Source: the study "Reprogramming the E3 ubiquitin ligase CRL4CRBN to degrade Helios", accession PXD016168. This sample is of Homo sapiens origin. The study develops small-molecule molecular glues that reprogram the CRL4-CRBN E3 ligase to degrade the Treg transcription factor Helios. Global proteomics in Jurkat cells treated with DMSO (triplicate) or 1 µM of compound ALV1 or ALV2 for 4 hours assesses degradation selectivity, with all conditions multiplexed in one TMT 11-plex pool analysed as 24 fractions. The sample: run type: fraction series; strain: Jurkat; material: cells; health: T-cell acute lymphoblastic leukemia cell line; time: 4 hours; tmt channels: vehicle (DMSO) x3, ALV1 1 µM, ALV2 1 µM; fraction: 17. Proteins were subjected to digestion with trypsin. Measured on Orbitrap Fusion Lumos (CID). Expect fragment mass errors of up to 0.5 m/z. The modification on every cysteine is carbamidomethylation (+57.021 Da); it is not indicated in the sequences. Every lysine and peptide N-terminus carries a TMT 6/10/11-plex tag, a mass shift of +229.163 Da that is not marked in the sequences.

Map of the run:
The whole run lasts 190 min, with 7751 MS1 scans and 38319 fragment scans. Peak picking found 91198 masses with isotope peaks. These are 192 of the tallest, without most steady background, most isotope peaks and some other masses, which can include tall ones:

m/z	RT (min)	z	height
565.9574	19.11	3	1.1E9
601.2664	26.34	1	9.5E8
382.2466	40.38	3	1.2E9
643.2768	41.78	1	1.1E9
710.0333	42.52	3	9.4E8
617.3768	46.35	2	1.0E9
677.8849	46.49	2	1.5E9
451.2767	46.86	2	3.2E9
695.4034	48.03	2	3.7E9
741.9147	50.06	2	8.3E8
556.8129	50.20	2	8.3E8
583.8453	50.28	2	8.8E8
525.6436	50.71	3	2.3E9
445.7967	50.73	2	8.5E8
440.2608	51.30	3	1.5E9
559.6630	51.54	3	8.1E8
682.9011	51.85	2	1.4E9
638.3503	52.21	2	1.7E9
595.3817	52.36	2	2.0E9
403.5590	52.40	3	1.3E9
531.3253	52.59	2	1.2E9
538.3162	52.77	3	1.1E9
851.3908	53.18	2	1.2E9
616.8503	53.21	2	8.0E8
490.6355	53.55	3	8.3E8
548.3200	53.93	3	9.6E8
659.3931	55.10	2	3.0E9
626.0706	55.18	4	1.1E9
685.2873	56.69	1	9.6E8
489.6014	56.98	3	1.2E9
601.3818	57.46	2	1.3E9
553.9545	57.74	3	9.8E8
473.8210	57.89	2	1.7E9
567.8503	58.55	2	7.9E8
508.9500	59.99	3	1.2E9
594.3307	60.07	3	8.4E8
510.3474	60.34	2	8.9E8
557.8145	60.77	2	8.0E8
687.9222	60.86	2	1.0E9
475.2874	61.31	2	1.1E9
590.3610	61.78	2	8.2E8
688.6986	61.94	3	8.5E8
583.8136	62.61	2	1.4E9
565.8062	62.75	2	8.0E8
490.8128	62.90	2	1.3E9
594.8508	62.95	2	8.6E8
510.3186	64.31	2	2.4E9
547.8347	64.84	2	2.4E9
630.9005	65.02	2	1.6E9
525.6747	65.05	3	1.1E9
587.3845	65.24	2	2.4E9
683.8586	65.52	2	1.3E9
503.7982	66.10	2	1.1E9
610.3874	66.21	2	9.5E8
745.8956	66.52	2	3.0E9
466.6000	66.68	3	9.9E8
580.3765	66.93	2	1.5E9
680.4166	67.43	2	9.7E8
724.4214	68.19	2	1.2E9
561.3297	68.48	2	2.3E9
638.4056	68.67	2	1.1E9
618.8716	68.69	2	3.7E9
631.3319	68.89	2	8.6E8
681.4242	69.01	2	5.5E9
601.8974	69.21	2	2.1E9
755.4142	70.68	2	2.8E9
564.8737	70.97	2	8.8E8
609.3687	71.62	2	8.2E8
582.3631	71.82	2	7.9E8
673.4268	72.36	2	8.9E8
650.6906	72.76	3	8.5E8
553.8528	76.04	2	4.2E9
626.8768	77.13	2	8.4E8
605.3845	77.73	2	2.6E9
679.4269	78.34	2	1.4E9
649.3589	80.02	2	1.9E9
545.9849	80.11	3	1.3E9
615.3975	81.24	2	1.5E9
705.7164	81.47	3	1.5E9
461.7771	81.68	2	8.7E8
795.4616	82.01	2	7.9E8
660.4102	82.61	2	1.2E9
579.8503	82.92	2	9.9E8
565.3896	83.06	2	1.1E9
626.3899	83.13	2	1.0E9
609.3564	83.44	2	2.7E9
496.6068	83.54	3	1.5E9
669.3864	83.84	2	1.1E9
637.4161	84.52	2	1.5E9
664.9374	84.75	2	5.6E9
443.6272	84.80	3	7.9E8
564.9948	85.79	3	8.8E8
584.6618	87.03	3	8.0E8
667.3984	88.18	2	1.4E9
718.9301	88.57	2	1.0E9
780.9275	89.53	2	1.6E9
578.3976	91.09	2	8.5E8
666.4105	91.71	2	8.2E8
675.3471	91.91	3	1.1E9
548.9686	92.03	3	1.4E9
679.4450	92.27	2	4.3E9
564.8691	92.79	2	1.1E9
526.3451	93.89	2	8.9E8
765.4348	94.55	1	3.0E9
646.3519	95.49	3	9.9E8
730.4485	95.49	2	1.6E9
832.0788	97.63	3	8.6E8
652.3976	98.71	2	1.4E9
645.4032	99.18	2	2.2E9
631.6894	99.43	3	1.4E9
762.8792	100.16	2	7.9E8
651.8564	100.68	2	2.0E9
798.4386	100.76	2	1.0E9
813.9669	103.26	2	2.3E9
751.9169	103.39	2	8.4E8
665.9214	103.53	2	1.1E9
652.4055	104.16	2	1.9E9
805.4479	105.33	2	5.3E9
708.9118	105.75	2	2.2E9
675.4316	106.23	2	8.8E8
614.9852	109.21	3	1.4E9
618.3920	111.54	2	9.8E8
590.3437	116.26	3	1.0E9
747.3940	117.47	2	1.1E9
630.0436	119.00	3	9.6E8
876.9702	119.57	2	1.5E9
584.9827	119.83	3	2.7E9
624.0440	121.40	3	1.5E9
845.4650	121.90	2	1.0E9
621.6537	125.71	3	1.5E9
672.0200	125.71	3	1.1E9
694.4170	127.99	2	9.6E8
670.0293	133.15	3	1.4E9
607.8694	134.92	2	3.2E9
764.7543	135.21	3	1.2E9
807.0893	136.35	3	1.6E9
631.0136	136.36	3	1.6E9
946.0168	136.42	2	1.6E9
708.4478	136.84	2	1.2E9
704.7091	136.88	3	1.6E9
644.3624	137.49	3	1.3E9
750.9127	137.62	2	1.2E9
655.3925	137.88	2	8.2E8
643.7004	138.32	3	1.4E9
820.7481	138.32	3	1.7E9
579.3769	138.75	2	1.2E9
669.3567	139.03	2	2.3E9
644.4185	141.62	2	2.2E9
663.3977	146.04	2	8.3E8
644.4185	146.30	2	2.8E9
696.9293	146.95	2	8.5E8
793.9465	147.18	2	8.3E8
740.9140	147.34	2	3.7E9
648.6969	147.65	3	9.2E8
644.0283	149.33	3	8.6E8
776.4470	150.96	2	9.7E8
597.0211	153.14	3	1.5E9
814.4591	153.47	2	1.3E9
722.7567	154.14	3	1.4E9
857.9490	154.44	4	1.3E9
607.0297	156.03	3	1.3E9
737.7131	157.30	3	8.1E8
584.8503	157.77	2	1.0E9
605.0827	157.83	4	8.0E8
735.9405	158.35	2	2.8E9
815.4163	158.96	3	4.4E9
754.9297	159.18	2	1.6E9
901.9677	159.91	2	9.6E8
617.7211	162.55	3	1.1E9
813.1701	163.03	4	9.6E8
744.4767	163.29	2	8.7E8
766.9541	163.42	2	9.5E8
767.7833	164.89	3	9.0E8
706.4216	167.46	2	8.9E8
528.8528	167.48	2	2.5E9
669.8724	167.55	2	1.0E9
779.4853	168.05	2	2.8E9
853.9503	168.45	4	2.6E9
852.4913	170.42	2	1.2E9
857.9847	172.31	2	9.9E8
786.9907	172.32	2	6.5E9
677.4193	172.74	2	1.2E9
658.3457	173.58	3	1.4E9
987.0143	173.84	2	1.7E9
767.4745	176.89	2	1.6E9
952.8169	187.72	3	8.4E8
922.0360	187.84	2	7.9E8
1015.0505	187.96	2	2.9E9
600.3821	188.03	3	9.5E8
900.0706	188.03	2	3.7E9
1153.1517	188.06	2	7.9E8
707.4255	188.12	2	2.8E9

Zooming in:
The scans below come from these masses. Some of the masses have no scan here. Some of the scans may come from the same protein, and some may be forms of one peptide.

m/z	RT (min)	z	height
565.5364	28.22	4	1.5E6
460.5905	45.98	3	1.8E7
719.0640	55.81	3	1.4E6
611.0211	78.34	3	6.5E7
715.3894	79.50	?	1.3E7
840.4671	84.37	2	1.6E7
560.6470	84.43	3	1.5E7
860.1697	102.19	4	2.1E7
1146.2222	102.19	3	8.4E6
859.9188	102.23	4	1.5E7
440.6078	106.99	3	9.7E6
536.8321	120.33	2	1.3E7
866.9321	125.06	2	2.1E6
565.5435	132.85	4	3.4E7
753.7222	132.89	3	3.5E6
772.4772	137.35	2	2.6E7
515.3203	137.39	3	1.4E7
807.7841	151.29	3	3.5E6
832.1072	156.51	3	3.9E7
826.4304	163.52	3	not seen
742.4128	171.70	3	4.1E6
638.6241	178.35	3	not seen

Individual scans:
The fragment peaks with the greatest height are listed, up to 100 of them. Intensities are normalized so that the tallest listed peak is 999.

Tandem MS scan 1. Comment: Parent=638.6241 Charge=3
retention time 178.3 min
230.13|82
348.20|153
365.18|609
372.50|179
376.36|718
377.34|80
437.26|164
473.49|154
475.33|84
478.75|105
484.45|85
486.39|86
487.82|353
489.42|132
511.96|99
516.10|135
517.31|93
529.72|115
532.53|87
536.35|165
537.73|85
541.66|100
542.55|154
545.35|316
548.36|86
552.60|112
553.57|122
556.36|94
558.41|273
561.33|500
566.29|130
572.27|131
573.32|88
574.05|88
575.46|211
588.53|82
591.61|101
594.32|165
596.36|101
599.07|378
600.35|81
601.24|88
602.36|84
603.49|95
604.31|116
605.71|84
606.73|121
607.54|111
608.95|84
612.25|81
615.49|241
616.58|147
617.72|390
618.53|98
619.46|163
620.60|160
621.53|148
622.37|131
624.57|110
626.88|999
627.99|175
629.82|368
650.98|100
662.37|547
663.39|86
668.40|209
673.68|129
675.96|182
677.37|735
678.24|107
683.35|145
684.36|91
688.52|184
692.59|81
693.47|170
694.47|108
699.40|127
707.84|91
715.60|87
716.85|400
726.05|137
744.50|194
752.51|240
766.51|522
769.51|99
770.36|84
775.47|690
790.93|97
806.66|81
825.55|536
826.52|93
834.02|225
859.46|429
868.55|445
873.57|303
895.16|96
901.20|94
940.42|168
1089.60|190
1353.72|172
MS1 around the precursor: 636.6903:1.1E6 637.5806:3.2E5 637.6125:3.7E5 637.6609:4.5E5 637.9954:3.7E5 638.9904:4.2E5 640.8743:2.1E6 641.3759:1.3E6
What it could be:
  AAWGEETDYTPVWC, 99%
Fragment matches: y2 365.18, b7++ 487.82, b8++ 545.35, b3 558.41, y4 561.33, b4 615.49, b9++ 626.88, y5 662.37, y5 M+1 663.39, b10++ 677.37, b11-H2O++ 716.85, b11++ 726.05, b5 744.50, b12-H2O++ 766.51, b12++ 775.47, y6 825.55, y6 M+1 826.52, b13-H2O++ 859.46, b13++ 868.55, b6 873.57, y7 940.42, b8 1089.60, b10 1353.72

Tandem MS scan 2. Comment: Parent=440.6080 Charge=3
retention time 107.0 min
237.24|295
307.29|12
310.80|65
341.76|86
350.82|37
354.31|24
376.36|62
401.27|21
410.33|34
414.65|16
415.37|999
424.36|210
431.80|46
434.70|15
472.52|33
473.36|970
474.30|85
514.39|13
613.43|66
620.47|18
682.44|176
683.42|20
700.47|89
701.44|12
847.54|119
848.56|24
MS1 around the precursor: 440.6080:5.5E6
What it could be:
  NLGVSFPK, 99%
Fragment matches: y2++ 237.24, y3++ 310.80, b5-H2O++ 341.76, b5++ 350.82, y4++ 354.31, y1 376.36, b6-H2O++ 415.37, b6++ 424.36, y2 473.36, y2 M+1 474.30, b3 514.39, b4 613.43, y3 620.47, b5-H2O 682.44, b5 700.47, b5 M+1 701.44, b6 847.54, b6 M+1 848.56

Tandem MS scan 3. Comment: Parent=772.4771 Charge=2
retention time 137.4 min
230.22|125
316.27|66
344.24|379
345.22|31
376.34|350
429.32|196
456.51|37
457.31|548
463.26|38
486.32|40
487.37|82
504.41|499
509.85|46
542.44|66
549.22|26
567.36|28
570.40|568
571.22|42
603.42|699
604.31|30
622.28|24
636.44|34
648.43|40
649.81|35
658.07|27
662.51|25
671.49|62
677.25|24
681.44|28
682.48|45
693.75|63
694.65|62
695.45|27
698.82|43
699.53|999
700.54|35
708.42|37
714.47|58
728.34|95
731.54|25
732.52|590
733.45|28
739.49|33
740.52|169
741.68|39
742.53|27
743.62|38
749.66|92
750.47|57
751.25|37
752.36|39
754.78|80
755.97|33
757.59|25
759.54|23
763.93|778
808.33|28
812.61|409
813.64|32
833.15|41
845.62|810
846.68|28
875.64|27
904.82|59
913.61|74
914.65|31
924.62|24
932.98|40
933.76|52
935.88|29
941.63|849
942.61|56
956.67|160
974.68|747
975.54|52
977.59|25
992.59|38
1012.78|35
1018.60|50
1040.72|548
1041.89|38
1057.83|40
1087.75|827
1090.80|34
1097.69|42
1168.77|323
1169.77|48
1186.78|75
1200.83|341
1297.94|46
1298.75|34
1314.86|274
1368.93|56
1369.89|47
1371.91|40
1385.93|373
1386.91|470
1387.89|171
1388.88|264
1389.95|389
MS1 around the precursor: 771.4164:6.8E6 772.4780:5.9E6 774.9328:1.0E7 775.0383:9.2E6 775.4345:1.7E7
What it could be:
  NLLELEVQK, 99%
Fragment matches: a1 316.27, b1 344.24, y1 376.34, a2 429.32, b2 457.31, y2-NH3 487.37, y2 504.41, a3 542.44, b3 570.40, b3 M+1 571.22, y3 603.42, y3 M+1 604.31, a4 671.49, b4-H2O 681.44, b4-NH3 682.48, b4 699.53, b4 M+1 700.54, y4-H2O 714.47, y4 732.52, y4 M+1 733.45, precursor-H2O++ 763.93, b5 812.61, b5 M+1 813.64, y5 845.62, y5 M+1 846.68, a6 913.61, b6-NH3 924.62, b6 941.63, b6 M+1 942.61, y6-H2O 956.67, y6 974.68, y6 M+1 975.54, b7 1040.72, b7 M+1 1041.89, y7 1087.75, b8 1168.77, b8 M+1 1169.77, y8 1200.83

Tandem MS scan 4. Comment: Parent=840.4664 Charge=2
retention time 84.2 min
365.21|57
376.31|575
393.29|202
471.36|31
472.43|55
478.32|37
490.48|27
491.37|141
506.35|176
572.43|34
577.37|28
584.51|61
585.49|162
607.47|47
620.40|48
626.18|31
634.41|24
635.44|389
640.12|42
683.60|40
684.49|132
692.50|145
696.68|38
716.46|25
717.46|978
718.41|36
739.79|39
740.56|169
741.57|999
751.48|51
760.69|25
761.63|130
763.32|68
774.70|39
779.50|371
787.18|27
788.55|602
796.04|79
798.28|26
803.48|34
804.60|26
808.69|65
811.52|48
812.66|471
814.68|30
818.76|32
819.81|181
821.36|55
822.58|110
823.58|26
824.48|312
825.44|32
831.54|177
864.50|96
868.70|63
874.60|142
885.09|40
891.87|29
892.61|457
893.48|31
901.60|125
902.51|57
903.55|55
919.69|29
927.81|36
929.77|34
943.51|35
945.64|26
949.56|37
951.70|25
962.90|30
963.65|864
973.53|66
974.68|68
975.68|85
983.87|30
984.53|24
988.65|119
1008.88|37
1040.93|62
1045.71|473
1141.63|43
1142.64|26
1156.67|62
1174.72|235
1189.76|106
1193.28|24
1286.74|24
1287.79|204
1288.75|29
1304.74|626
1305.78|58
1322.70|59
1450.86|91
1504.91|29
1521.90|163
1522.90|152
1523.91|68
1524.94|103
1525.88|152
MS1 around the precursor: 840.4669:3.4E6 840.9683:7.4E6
What it could be:
  YLEGSIAPEDK, 99%
Fragment matches: y1 376.31, b1 393.29, a2 478.32, y2 491.37, b2 506.35, a3 607.47, y3 620.40, b3 635.44, b4 692.50, y4 717.46, y4 M+1 718.41, a5 751.48, b5-H2O 761.63, b5 779.50, y5 788.55, precursor-H2O++ 831.54, b6-H2O 874.60, b6 892.61, b6 M+1 893.48, y6 901.60, y6 M+1 902.51, b7-H2O 945.64, b7 963.65, y7 988.65, y8 1045.71, y9-H2O 1156.67, y9 1174.72, b9 1189.76, b10-H2O 1286.74, y10 1287.79, y10 M+1 1288.75, b10 1304.74, b10 M+1 1305.78

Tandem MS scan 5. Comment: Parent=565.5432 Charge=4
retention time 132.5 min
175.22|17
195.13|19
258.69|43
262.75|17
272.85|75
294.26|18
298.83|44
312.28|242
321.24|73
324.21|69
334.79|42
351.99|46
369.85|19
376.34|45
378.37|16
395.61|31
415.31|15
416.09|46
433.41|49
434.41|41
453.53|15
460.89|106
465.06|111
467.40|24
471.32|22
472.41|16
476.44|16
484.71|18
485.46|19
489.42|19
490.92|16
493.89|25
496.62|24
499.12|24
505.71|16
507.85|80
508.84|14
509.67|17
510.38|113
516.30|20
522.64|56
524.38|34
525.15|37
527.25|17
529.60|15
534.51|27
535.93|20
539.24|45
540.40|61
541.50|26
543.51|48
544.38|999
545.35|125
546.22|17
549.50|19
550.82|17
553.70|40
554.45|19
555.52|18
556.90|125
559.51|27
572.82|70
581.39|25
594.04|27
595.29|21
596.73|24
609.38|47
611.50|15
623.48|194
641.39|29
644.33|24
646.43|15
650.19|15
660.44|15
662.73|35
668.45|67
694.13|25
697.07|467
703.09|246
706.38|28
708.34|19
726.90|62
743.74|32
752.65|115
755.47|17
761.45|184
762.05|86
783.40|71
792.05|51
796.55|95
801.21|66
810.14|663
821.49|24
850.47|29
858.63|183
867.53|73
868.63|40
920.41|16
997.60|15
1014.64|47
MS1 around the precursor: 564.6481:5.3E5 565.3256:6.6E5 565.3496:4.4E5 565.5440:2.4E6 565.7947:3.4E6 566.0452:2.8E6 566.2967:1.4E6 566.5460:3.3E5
What it could be:
  WQPPEFLLVHDSGPDHR, 99%
Fragment matches: y2 312.28, y8++ 460.89, y12+++ 465.06, y9++ 510.38, y4 524.38, b2 544.38, b2 M+1 545.35, y5 581.39, y11++ or b3-H2O 623.48, b3 641.39, y6 668.45, y12++ 697.07, y13-H2O++ 752.65, y13++ 761.45, y7 783.40, b11++ 796.55, y14++ 810.14, y15++ 858.63, b5 867.53, b6 1014.64

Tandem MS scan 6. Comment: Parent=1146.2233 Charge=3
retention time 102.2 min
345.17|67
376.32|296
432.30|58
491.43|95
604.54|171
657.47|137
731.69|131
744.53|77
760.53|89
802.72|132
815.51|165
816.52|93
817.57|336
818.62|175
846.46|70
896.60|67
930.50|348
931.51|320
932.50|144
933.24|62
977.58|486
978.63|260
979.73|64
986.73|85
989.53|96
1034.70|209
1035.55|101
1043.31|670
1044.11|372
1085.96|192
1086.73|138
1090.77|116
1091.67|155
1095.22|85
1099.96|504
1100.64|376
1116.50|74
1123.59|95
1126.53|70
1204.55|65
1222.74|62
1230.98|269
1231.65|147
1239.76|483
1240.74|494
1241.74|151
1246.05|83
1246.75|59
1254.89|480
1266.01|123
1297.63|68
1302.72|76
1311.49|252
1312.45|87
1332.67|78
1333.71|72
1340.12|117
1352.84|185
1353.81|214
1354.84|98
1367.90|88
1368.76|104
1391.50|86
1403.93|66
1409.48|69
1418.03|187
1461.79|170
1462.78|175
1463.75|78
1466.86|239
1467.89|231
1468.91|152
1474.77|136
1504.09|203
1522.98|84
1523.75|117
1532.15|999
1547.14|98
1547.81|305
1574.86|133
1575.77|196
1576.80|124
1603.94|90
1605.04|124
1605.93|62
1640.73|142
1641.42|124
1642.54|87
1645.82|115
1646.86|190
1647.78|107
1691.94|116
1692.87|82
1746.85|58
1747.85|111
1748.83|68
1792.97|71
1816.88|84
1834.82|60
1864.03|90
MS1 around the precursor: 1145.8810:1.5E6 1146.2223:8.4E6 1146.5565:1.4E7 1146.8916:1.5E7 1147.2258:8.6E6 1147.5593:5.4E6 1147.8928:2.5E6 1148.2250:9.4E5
What it could be:
  DSPQSADCNQEIATSHNIVYCGGVLDK, 99%
Fragment matches: b1 345.17, y1 376.32, b2 432.30, y2 491.43, y3 604.54, b4 657.47, b5 744.53, y5 760.53, y12++ 802.72, b6 815.51, b6 M+1 816.52, y6 817.57, y6 M+1 818.62, y14++ 896.60, b7 930.50, y7 977.58, y7 M+1 978.63, b17++ 1043.31, b18++ 1099.96, y8-NH3 1123.59, b9 1204.55, y9-NH3 1222.74, b20++ 1230.98, y9 1239.76, y21-H2O++ 1302.72, b10 1332.67, b10 M+1 1333.71, y10 1352.84, b23++ 1367.90, b11 1461.79, b11 M+1 1462.78, y11 1466.86, y11 M+1 1467.89, y26++ 1547.14, b12 1574.86, y12 1603.94, b13 1645.82, b14 1746.85, b15-NH3 1816.88

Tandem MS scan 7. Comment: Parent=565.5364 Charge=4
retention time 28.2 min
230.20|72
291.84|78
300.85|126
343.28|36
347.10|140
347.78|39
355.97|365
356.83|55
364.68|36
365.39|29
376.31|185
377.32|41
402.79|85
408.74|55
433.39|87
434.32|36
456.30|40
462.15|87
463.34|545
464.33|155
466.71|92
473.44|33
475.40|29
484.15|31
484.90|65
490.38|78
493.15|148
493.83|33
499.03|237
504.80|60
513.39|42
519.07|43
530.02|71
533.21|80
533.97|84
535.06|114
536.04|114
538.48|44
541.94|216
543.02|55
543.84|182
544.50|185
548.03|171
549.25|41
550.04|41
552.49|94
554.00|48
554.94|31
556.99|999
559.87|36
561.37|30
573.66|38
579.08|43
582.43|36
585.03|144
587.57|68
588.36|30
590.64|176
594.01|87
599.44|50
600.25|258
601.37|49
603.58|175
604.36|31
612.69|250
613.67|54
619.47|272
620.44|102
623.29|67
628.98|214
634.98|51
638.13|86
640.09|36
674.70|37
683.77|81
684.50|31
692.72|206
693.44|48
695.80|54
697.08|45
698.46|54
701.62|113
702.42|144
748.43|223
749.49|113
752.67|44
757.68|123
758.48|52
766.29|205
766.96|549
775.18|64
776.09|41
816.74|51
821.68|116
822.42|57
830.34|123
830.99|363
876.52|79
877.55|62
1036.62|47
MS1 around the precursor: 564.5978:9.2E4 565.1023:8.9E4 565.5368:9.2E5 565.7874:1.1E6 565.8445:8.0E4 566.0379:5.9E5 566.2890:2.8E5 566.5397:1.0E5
What it could be:
  IFEEQCHTQEQHSK, 99%
Fragment matches: y3++ 300.85, b1 343.28, y1 376.31, y1 M+1 377.32, y2 463.34, y2 M+1 464.33, b2 490.38, y7++ 543.84, y3-H2O 582.43, y8++ 612.69, b3 619.47, b3 M+1 620.44, b8-H2O++ or b13+++ 628.98, b8++ 638.13, b4 748.43, b4 M+1 749.49, b10++ 766.29, b11++ 830.34, b5 876.52, b6 1036.62

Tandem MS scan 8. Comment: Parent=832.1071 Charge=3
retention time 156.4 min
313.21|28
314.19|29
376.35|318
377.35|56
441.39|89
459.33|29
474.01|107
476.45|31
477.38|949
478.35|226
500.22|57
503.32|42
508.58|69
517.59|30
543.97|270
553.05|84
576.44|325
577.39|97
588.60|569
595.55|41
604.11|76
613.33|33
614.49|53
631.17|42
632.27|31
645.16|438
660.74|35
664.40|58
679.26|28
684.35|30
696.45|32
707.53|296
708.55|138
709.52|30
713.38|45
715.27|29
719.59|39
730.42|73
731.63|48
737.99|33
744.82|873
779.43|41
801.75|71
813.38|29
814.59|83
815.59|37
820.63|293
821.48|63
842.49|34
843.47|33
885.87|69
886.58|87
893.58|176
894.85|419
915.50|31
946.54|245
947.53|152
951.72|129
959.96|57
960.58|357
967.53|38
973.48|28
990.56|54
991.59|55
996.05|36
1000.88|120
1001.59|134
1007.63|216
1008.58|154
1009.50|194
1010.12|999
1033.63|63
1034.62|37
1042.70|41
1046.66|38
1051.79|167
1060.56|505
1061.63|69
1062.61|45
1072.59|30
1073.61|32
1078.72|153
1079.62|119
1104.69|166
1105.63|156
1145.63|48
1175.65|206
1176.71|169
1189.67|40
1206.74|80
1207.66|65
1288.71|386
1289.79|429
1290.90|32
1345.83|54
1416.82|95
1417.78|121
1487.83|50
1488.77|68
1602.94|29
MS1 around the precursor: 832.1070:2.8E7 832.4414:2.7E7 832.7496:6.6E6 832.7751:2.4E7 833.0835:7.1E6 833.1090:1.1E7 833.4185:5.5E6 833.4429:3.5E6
What it could be:
  CLSENISAAIQANGEMVTK, 99%
Fragment matches: y1 376.35, y1 M+1 377.35, y2-H2O 459.33, b6++ 474.01, y2 477.38, y2 M+1 478.35, b2 503.32, b8++ 553.05, y3 576.44, y3 M+1 577.39, b9++ 588.60, y9++ 604.11, b10++ 645.16, y4 707.53, y4 M+1 708.55, b12++ 744.82, y6 893.58, b15++ 894.85, b6 946.54, b6 M+1 947.53, y7-NH3 990.56, y7 1007.63, y7 M+1 1008.58, b17++ 1009.50, b7 1033.63, b7 M+1 1034.62, y8 1078.72, y8 M+1 1079.62, b8 1104.69, b9 1175.65, b9 M+1 1176.71, y9-NH3 1189.67, y9 1206.74, y9 M+1 1207.66, b10 1288.71, b11 1416.82, b12 1487.83

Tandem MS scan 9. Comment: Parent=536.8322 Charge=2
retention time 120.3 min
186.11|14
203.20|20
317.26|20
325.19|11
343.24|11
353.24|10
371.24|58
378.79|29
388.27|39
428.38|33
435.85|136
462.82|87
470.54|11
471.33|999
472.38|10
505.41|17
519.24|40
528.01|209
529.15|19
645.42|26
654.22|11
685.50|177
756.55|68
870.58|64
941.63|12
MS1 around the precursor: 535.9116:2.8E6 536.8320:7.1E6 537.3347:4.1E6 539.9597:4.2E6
What it could be:
  VVTGVANAL, 99%
Fragment matches: y2 203.20, y3 317.26, y4-NH3 371.24, y4 388.27, b2 428.38, precursor-H2O++ 528.01, y7 645.42, b5 685.50, b6 756.55, b7 870.58, b8 941.63

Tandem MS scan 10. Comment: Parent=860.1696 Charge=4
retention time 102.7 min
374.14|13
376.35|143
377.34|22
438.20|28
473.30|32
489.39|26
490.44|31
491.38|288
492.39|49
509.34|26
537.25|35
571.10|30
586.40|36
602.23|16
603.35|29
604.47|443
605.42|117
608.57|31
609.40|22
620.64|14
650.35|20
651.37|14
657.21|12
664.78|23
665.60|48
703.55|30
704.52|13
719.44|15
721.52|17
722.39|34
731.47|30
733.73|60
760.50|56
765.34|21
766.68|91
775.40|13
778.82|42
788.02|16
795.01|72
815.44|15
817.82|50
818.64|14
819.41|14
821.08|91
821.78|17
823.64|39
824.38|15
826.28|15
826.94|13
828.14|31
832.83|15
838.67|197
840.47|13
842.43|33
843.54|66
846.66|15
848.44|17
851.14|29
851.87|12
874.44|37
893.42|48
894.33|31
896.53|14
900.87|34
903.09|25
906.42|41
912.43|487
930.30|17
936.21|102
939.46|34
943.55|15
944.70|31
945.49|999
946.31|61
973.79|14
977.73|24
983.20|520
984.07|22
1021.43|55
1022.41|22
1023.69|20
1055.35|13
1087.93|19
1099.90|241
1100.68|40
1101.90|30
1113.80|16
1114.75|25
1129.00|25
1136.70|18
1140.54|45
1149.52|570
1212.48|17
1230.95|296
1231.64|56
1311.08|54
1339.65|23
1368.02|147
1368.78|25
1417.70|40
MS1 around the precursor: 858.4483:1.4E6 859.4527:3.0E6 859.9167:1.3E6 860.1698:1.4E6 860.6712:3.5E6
Compared with scan 6, the neutral mass is about 1.00 Da heavier. Recurring here: that scan's b18++, b20++, b23++, y1, y2, y3 and y5.
What it could be:
  DSPQSADCN(deam)QEIATSHNIVYCGGVLDK, 70%
  DSPQSADCNQEIATSHN(deam)IVYCGGVLDK, 10%
  DSPQSADCNQ(deam)EIATSHNIVYCGGVLDK, 5%
  other, 15%
Fragment matches, assuming the first: y1 376.35, y1 M+1 377.34, y2 491.38, y2 M+1 492.39, y3-H2O 586.40, y3 604.47, y3 M+1 605.42, y4 703.55, y4 M+1 704.52, y5 760.50, b14++ 874.44, b7-H2O 912.43, b18++ 1099.90, b19++ 1149.52, b20++ 1230.95, b23++ 1368.02, b24++ 1417.70

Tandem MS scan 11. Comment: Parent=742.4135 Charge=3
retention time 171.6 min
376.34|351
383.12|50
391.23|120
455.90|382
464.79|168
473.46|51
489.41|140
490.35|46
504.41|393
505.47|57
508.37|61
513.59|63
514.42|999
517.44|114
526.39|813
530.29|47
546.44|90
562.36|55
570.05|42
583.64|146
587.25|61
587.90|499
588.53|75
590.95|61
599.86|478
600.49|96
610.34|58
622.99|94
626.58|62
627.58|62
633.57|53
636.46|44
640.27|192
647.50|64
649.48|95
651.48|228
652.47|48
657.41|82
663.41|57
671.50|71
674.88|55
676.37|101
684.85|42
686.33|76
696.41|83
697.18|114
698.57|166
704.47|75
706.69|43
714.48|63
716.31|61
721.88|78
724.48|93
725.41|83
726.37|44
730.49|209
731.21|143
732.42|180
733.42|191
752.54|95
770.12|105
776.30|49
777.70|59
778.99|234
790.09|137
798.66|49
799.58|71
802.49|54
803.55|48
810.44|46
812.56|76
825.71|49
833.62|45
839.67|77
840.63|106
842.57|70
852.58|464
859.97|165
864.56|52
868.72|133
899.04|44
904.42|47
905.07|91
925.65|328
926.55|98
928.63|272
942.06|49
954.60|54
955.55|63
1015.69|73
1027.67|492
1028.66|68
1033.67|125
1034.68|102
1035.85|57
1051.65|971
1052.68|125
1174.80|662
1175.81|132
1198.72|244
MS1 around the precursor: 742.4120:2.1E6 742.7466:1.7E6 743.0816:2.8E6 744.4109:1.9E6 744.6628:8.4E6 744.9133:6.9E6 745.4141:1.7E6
What it could be:
  AQGLVTEVFPDSTFQK, 99%
Fragment matches: y1 376.34, y2 504.41, b8++ 514.42, y7++ 526.39, b9++ 587.90, y8++ 599.86, b10++ 636.46, y9++ 649.48, y3 651.48, y3 M+1 652.47, b5 698.57, y4 752.54, b13-H2O++ 778.99, b6 799.58, y5 839.67, b14-H2O++ 852.58, y14++ 899.04, b15++ 925.65, b7 928.63, y6 954.60, b8 1027.67, b8 M+1 1028.66, y7-H2O 1033.67, y7-H2O M+1 1034.68, y7 1051.65, y7 M+1 1052.68, b9 1174.80, b9 M+1 1175.81, y8 1198.72

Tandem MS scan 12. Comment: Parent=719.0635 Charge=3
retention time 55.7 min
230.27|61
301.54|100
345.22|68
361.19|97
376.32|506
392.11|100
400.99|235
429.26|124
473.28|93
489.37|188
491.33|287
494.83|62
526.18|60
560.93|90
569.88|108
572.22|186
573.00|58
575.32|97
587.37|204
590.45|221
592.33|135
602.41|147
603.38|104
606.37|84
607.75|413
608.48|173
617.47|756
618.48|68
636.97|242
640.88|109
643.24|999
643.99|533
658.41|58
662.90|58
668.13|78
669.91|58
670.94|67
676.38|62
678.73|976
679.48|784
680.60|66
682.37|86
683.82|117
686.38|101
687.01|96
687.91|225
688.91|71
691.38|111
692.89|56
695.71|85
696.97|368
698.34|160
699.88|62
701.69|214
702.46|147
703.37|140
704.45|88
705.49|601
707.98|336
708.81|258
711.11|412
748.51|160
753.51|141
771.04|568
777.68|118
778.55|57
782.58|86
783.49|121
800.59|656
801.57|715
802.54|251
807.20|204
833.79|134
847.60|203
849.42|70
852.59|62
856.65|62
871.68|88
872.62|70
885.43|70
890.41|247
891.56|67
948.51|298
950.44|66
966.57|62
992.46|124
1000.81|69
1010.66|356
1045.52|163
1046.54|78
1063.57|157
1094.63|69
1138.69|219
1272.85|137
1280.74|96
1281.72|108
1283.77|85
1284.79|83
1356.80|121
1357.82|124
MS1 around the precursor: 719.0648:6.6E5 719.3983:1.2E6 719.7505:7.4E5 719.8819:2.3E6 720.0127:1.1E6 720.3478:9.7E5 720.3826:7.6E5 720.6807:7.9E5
What it could be:
  QDQSNVQIAAAPTPEK, 90%
Fragment matches: y1 376.32, y5++ 400.99, b2 473.28, b8++ 572.22, y3 602.41, b9++ 607.75, b10++ 643.24, b11++ 678.73, y4-NH3 686.38, b13++ 777.68, y5-H2O 782.58, y5-NH3 783.49, y5 800.59, y6 871.68

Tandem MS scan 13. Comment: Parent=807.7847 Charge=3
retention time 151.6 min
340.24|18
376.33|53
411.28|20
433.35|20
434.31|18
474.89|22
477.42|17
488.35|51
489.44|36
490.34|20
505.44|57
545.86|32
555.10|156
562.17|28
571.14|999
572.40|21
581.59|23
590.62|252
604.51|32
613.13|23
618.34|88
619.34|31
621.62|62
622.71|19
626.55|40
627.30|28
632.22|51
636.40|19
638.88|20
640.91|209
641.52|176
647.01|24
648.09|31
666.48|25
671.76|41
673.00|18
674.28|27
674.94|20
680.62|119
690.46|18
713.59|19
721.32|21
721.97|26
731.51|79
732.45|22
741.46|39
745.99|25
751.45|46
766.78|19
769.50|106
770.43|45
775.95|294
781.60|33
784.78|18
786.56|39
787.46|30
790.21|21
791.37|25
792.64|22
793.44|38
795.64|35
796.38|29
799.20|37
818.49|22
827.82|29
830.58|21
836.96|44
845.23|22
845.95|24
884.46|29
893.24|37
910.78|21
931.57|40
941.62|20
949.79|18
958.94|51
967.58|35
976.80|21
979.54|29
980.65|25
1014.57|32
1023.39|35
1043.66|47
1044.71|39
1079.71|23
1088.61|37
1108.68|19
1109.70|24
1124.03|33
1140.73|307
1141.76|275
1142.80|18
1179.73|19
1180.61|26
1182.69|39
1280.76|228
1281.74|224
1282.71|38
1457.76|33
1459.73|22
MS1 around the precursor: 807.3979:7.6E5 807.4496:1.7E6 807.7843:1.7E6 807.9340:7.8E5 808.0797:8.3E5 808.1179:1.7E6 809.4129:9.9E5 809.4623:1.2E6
What it could be:
  EEPPSPIEATPPQSLLEK at M+1, 99%
Fragment matches: y1 376.33, y2 505.44, b8++ 555.10, y8++ 571.14, b9++ 590.62, y3 618.34, y3 M+1 619.34, b10++ 640.91, b11-H2O++ 680.62, y4 731.51, y4 M+1 732.45, b5-H2O 751.45, b5 769.50, b5 M+1 770.43, y5 818.49, b7 979.54, y7 1043.66, y7 M+1 1044.71, y8 1140.73, y8 M+1 1141.76, b9 1179.73, b10 1280.76, b10 M+1 1281.74

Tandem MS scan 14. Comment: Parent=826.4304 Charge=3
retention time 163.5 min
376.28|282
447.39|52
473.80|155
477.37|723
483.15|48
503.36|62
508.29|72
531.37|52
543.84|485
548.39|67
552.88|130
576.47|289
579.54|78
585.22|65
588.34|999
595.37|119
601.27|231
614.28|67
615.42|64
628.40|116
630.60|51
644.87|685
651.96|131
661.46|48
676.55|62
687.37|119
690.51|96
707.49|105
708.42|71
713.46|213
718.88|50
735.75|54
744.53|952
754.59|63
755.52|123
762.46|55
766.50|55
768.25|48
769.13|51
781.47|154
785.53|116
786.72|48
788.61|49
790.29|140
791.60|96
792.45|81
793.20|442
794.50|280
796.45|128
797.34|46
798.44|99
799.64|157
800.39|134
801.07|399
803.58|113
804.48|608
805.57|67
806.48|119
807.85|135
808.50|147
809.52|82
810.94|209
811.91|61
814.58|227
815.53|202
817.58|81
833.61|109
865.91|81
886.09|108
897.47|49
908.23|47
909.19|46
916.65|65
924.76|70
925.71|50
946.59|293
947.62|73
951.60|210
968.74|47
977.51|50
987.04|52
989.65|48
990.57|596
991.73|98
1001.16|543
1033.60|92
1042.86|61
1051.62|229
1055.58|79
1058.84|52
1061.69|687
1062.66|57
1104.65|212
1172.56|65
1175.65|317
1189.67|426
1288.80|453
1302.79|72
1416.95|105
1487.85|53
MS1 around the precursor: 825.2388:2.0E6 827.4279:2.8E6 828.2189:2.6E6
Relative to scan 8, this peptide measures about 17.03 Da lighter. The peaks in common include scan 8's b10++, b11, b12, b12++, y1, y2, y3 and y4. Moved by the same mass, divided by the ion's charge: scan 8's b15++ to 886.09, b17++ to 1001.16, y7 to 990.57, y8 to 1061.69, y9 to 1189.67.
What it could be:
  CLSENISAAIQAN(-nh3)GEMVTK, 85%
  other, 15%
Fragment matches: y1 376.28, y6++ 447.39, y2 477.37, b2 503.36, y8++ 531.37, b8++ 552.88, y3 576.47, b9++ 588.34, y9++ 595.37, b10++ 644.87, y10++ 651.96, y11++ 687.37, y4-NH3 690.51, y4 707.49, b12++ 744.53, y13++ 766.50, b13++ 793.20, b5 833.61, b15++ 886.09, b6 946.59, b6 M+1 947.62, b16++ 951.60, y7 990.57, y7 M+1 991.73, b17++ 1001.16, b7 1033.60, b18++ 1051.62, y8 1061.69, y8 M+1 1062.66, b8 1104.65, b9 1175.65, y9 1189.67, b10 1288.80, y10 1302.79, b11 1416.95, b12 1487.85

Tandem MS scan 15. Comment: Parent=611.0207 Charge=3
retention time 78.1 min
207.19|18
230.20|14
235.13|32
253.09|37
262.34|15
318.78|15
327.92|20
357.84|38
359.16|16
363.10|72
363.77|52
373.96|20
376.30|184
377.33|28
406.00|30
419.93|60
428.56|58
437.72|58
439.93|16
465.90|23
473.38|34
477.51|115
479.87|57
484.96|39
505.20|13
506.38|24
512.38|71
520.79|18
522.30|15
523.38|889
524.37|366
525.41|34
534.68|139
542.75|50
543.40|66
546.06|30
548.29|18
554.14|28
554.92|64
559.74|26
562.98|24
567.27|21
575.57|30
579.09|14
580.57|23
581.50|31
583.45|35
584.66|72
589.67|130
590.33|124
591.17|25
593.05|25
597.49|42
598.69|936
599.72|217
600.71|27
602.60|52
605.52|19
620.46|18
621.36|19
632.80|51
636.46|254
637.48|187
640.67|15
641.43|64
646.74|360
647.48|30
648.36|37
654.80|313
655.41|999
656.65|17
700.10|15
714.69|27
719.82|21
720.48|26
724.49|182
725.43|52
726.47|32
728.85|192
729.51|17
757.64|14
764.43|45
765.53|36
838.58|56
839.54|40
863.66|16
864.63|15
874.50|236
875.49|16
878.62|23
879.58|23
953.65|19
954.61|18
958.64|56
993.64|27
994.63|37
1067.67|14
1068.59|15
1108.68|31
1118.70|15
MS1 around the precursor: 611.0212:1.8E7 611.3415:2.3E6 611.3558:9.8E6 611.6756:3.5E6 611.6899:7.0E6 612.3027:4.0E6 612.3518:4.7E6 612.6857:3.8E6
What it could be:
  SHTVAIDNQIFK, 99%
Fragment matches: y1 376.30, y1 M+1 377.33, b6++ 419.93, b7++ 477.51, y2-NH3 506.38, y2 523.38, y2 M+1 524.37, b8++ 534.68, y8++ or b9-H2O++ 589.67, b9++ 598.69, y3 636.46, b10++ 654.80, b11++ 728.85, y4 764.43, b6 838.58, y5 878.62, y6 993.64

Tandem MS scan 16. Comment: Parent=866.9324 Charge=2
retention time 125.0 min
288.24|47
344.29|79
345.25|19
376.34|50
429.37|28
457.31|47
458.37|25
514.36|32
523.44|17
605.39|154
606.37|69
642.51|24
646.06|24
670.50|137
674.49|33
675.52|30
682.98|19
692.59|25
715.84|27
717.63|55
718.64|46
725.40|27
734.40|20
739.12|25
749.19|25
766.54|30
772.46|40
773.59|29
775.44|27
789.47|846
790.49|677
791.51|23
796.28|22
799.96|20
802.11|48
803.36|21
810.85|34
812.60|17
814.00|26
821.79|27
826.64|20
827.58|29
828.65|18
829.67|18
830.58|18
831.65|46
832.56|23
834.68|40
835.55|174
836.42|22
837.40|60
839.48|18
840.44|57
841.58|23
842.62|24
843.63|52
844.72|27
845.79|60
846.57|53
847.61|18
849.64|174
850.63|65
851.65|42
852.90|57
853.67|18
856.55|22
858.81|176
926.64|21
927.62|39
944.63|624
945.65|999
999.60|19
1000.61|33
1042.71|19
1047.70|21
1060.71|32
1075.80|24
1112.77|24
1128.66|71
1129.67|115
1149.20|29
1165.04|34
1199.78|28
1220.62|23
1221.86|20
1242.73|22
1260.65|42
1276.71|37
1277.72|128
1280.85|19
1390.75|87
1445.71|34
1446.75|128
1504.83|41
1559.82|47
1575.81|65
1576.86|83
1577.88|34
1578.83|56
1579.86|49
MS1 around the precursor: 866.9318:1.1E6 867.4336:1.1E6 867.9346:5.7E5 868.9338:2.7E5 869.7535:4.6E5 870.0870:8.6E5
What it could be:
  NLGCDPLEMGELR, 99%
Fragment matches: y2 288.24, b1 344.29, a2 429.37, b3 514.36, y5 605.39, y5 M+1 606.37, b4 674.49, b5-NH3 772.46, b5 789.47, precursor-NH3++ 858.81, y8-H2O 926.64, y8-NH3 927.62, y8 944.63, b7 999.60, b8 1128.66, b9-NH3 1242.73, y11 1276.71, b11 1445.71

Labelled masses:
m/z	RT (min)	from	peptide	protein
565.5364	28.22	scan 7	IFEEQCHTQEQHSK	PIK3R3
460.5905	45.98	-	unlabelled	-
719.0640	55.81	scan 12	QDQSNVQIAAAPTPEK	KNL1
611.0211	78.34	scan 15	SHTVAIDNQIFK	KNL1
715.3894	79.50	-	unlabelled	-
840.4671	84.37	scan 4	YLEGSIAPEDK	PEX6
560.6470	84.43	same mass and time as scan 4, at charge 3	YLEGSIAPEDK	PEX6
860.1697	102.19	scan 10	DSPQSADCN(deam)QEIATSHNIVYCGGVLDK (uncertain)	KNL1
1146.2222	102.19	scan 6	DSPQSADCNQEIATSHNIVYCGGVLDK	KNL1
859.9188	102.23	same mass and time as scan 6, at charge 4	DSPQSADCNQEIATSHNIVYCGGVLDK	KNL1
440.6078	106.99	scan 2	NLGVSFPK	KNL1
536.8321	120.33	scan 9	VVTGVANAL	Hemoglobin fetal subunit beta (P02081) of Bos taurus (or a close relative), a contaminant
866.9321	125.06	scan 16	NLGCDPLEMGELR	PEX6
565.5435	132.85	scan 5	WQPPEFLLVHDSGPDHR	SON
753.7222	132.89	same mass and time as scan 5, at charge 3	WQPPEFLLVHDSGPDHR	SON
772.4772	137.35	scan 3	NLLELEVQK	KNL1
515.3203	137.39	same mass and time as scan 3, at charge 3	NLLELEVQK	KNL1
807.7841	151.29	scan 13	EEPPSPIEATPPQSLLEK at M+1	PHF2
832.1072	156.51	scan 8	CLSENISAAIQANGEMVTK	XPO1
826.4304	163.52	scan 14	CLSENISAAIQAN(-nh3)GEMVTK	XPO1
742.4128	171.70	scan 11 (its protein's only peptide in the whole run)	AQGLVTEVFPDSTFQK	ECI2 (rests on one peptide)
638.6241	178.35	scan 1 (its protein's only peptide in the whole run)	AAWGEETDYTPVWC	UROD (rests on one peptide)

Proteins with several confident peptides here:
- Scans 2, 3, 6, 10, 12 and 15: 5 peptides of Outer kinetochore KNL1 complex subunit KNL1 (KNL1, Q8NG31). These scans cover residues 515-542, 681-707, 1222-1229 and 2098-2106 of its 2342 residues.
- Scans 4 and 16: 2 peptides of Peroxisomal ATPase PEX6 (PEX6, Q13608). These scans cover residues 280-292 and 296-306 of its 980 residues.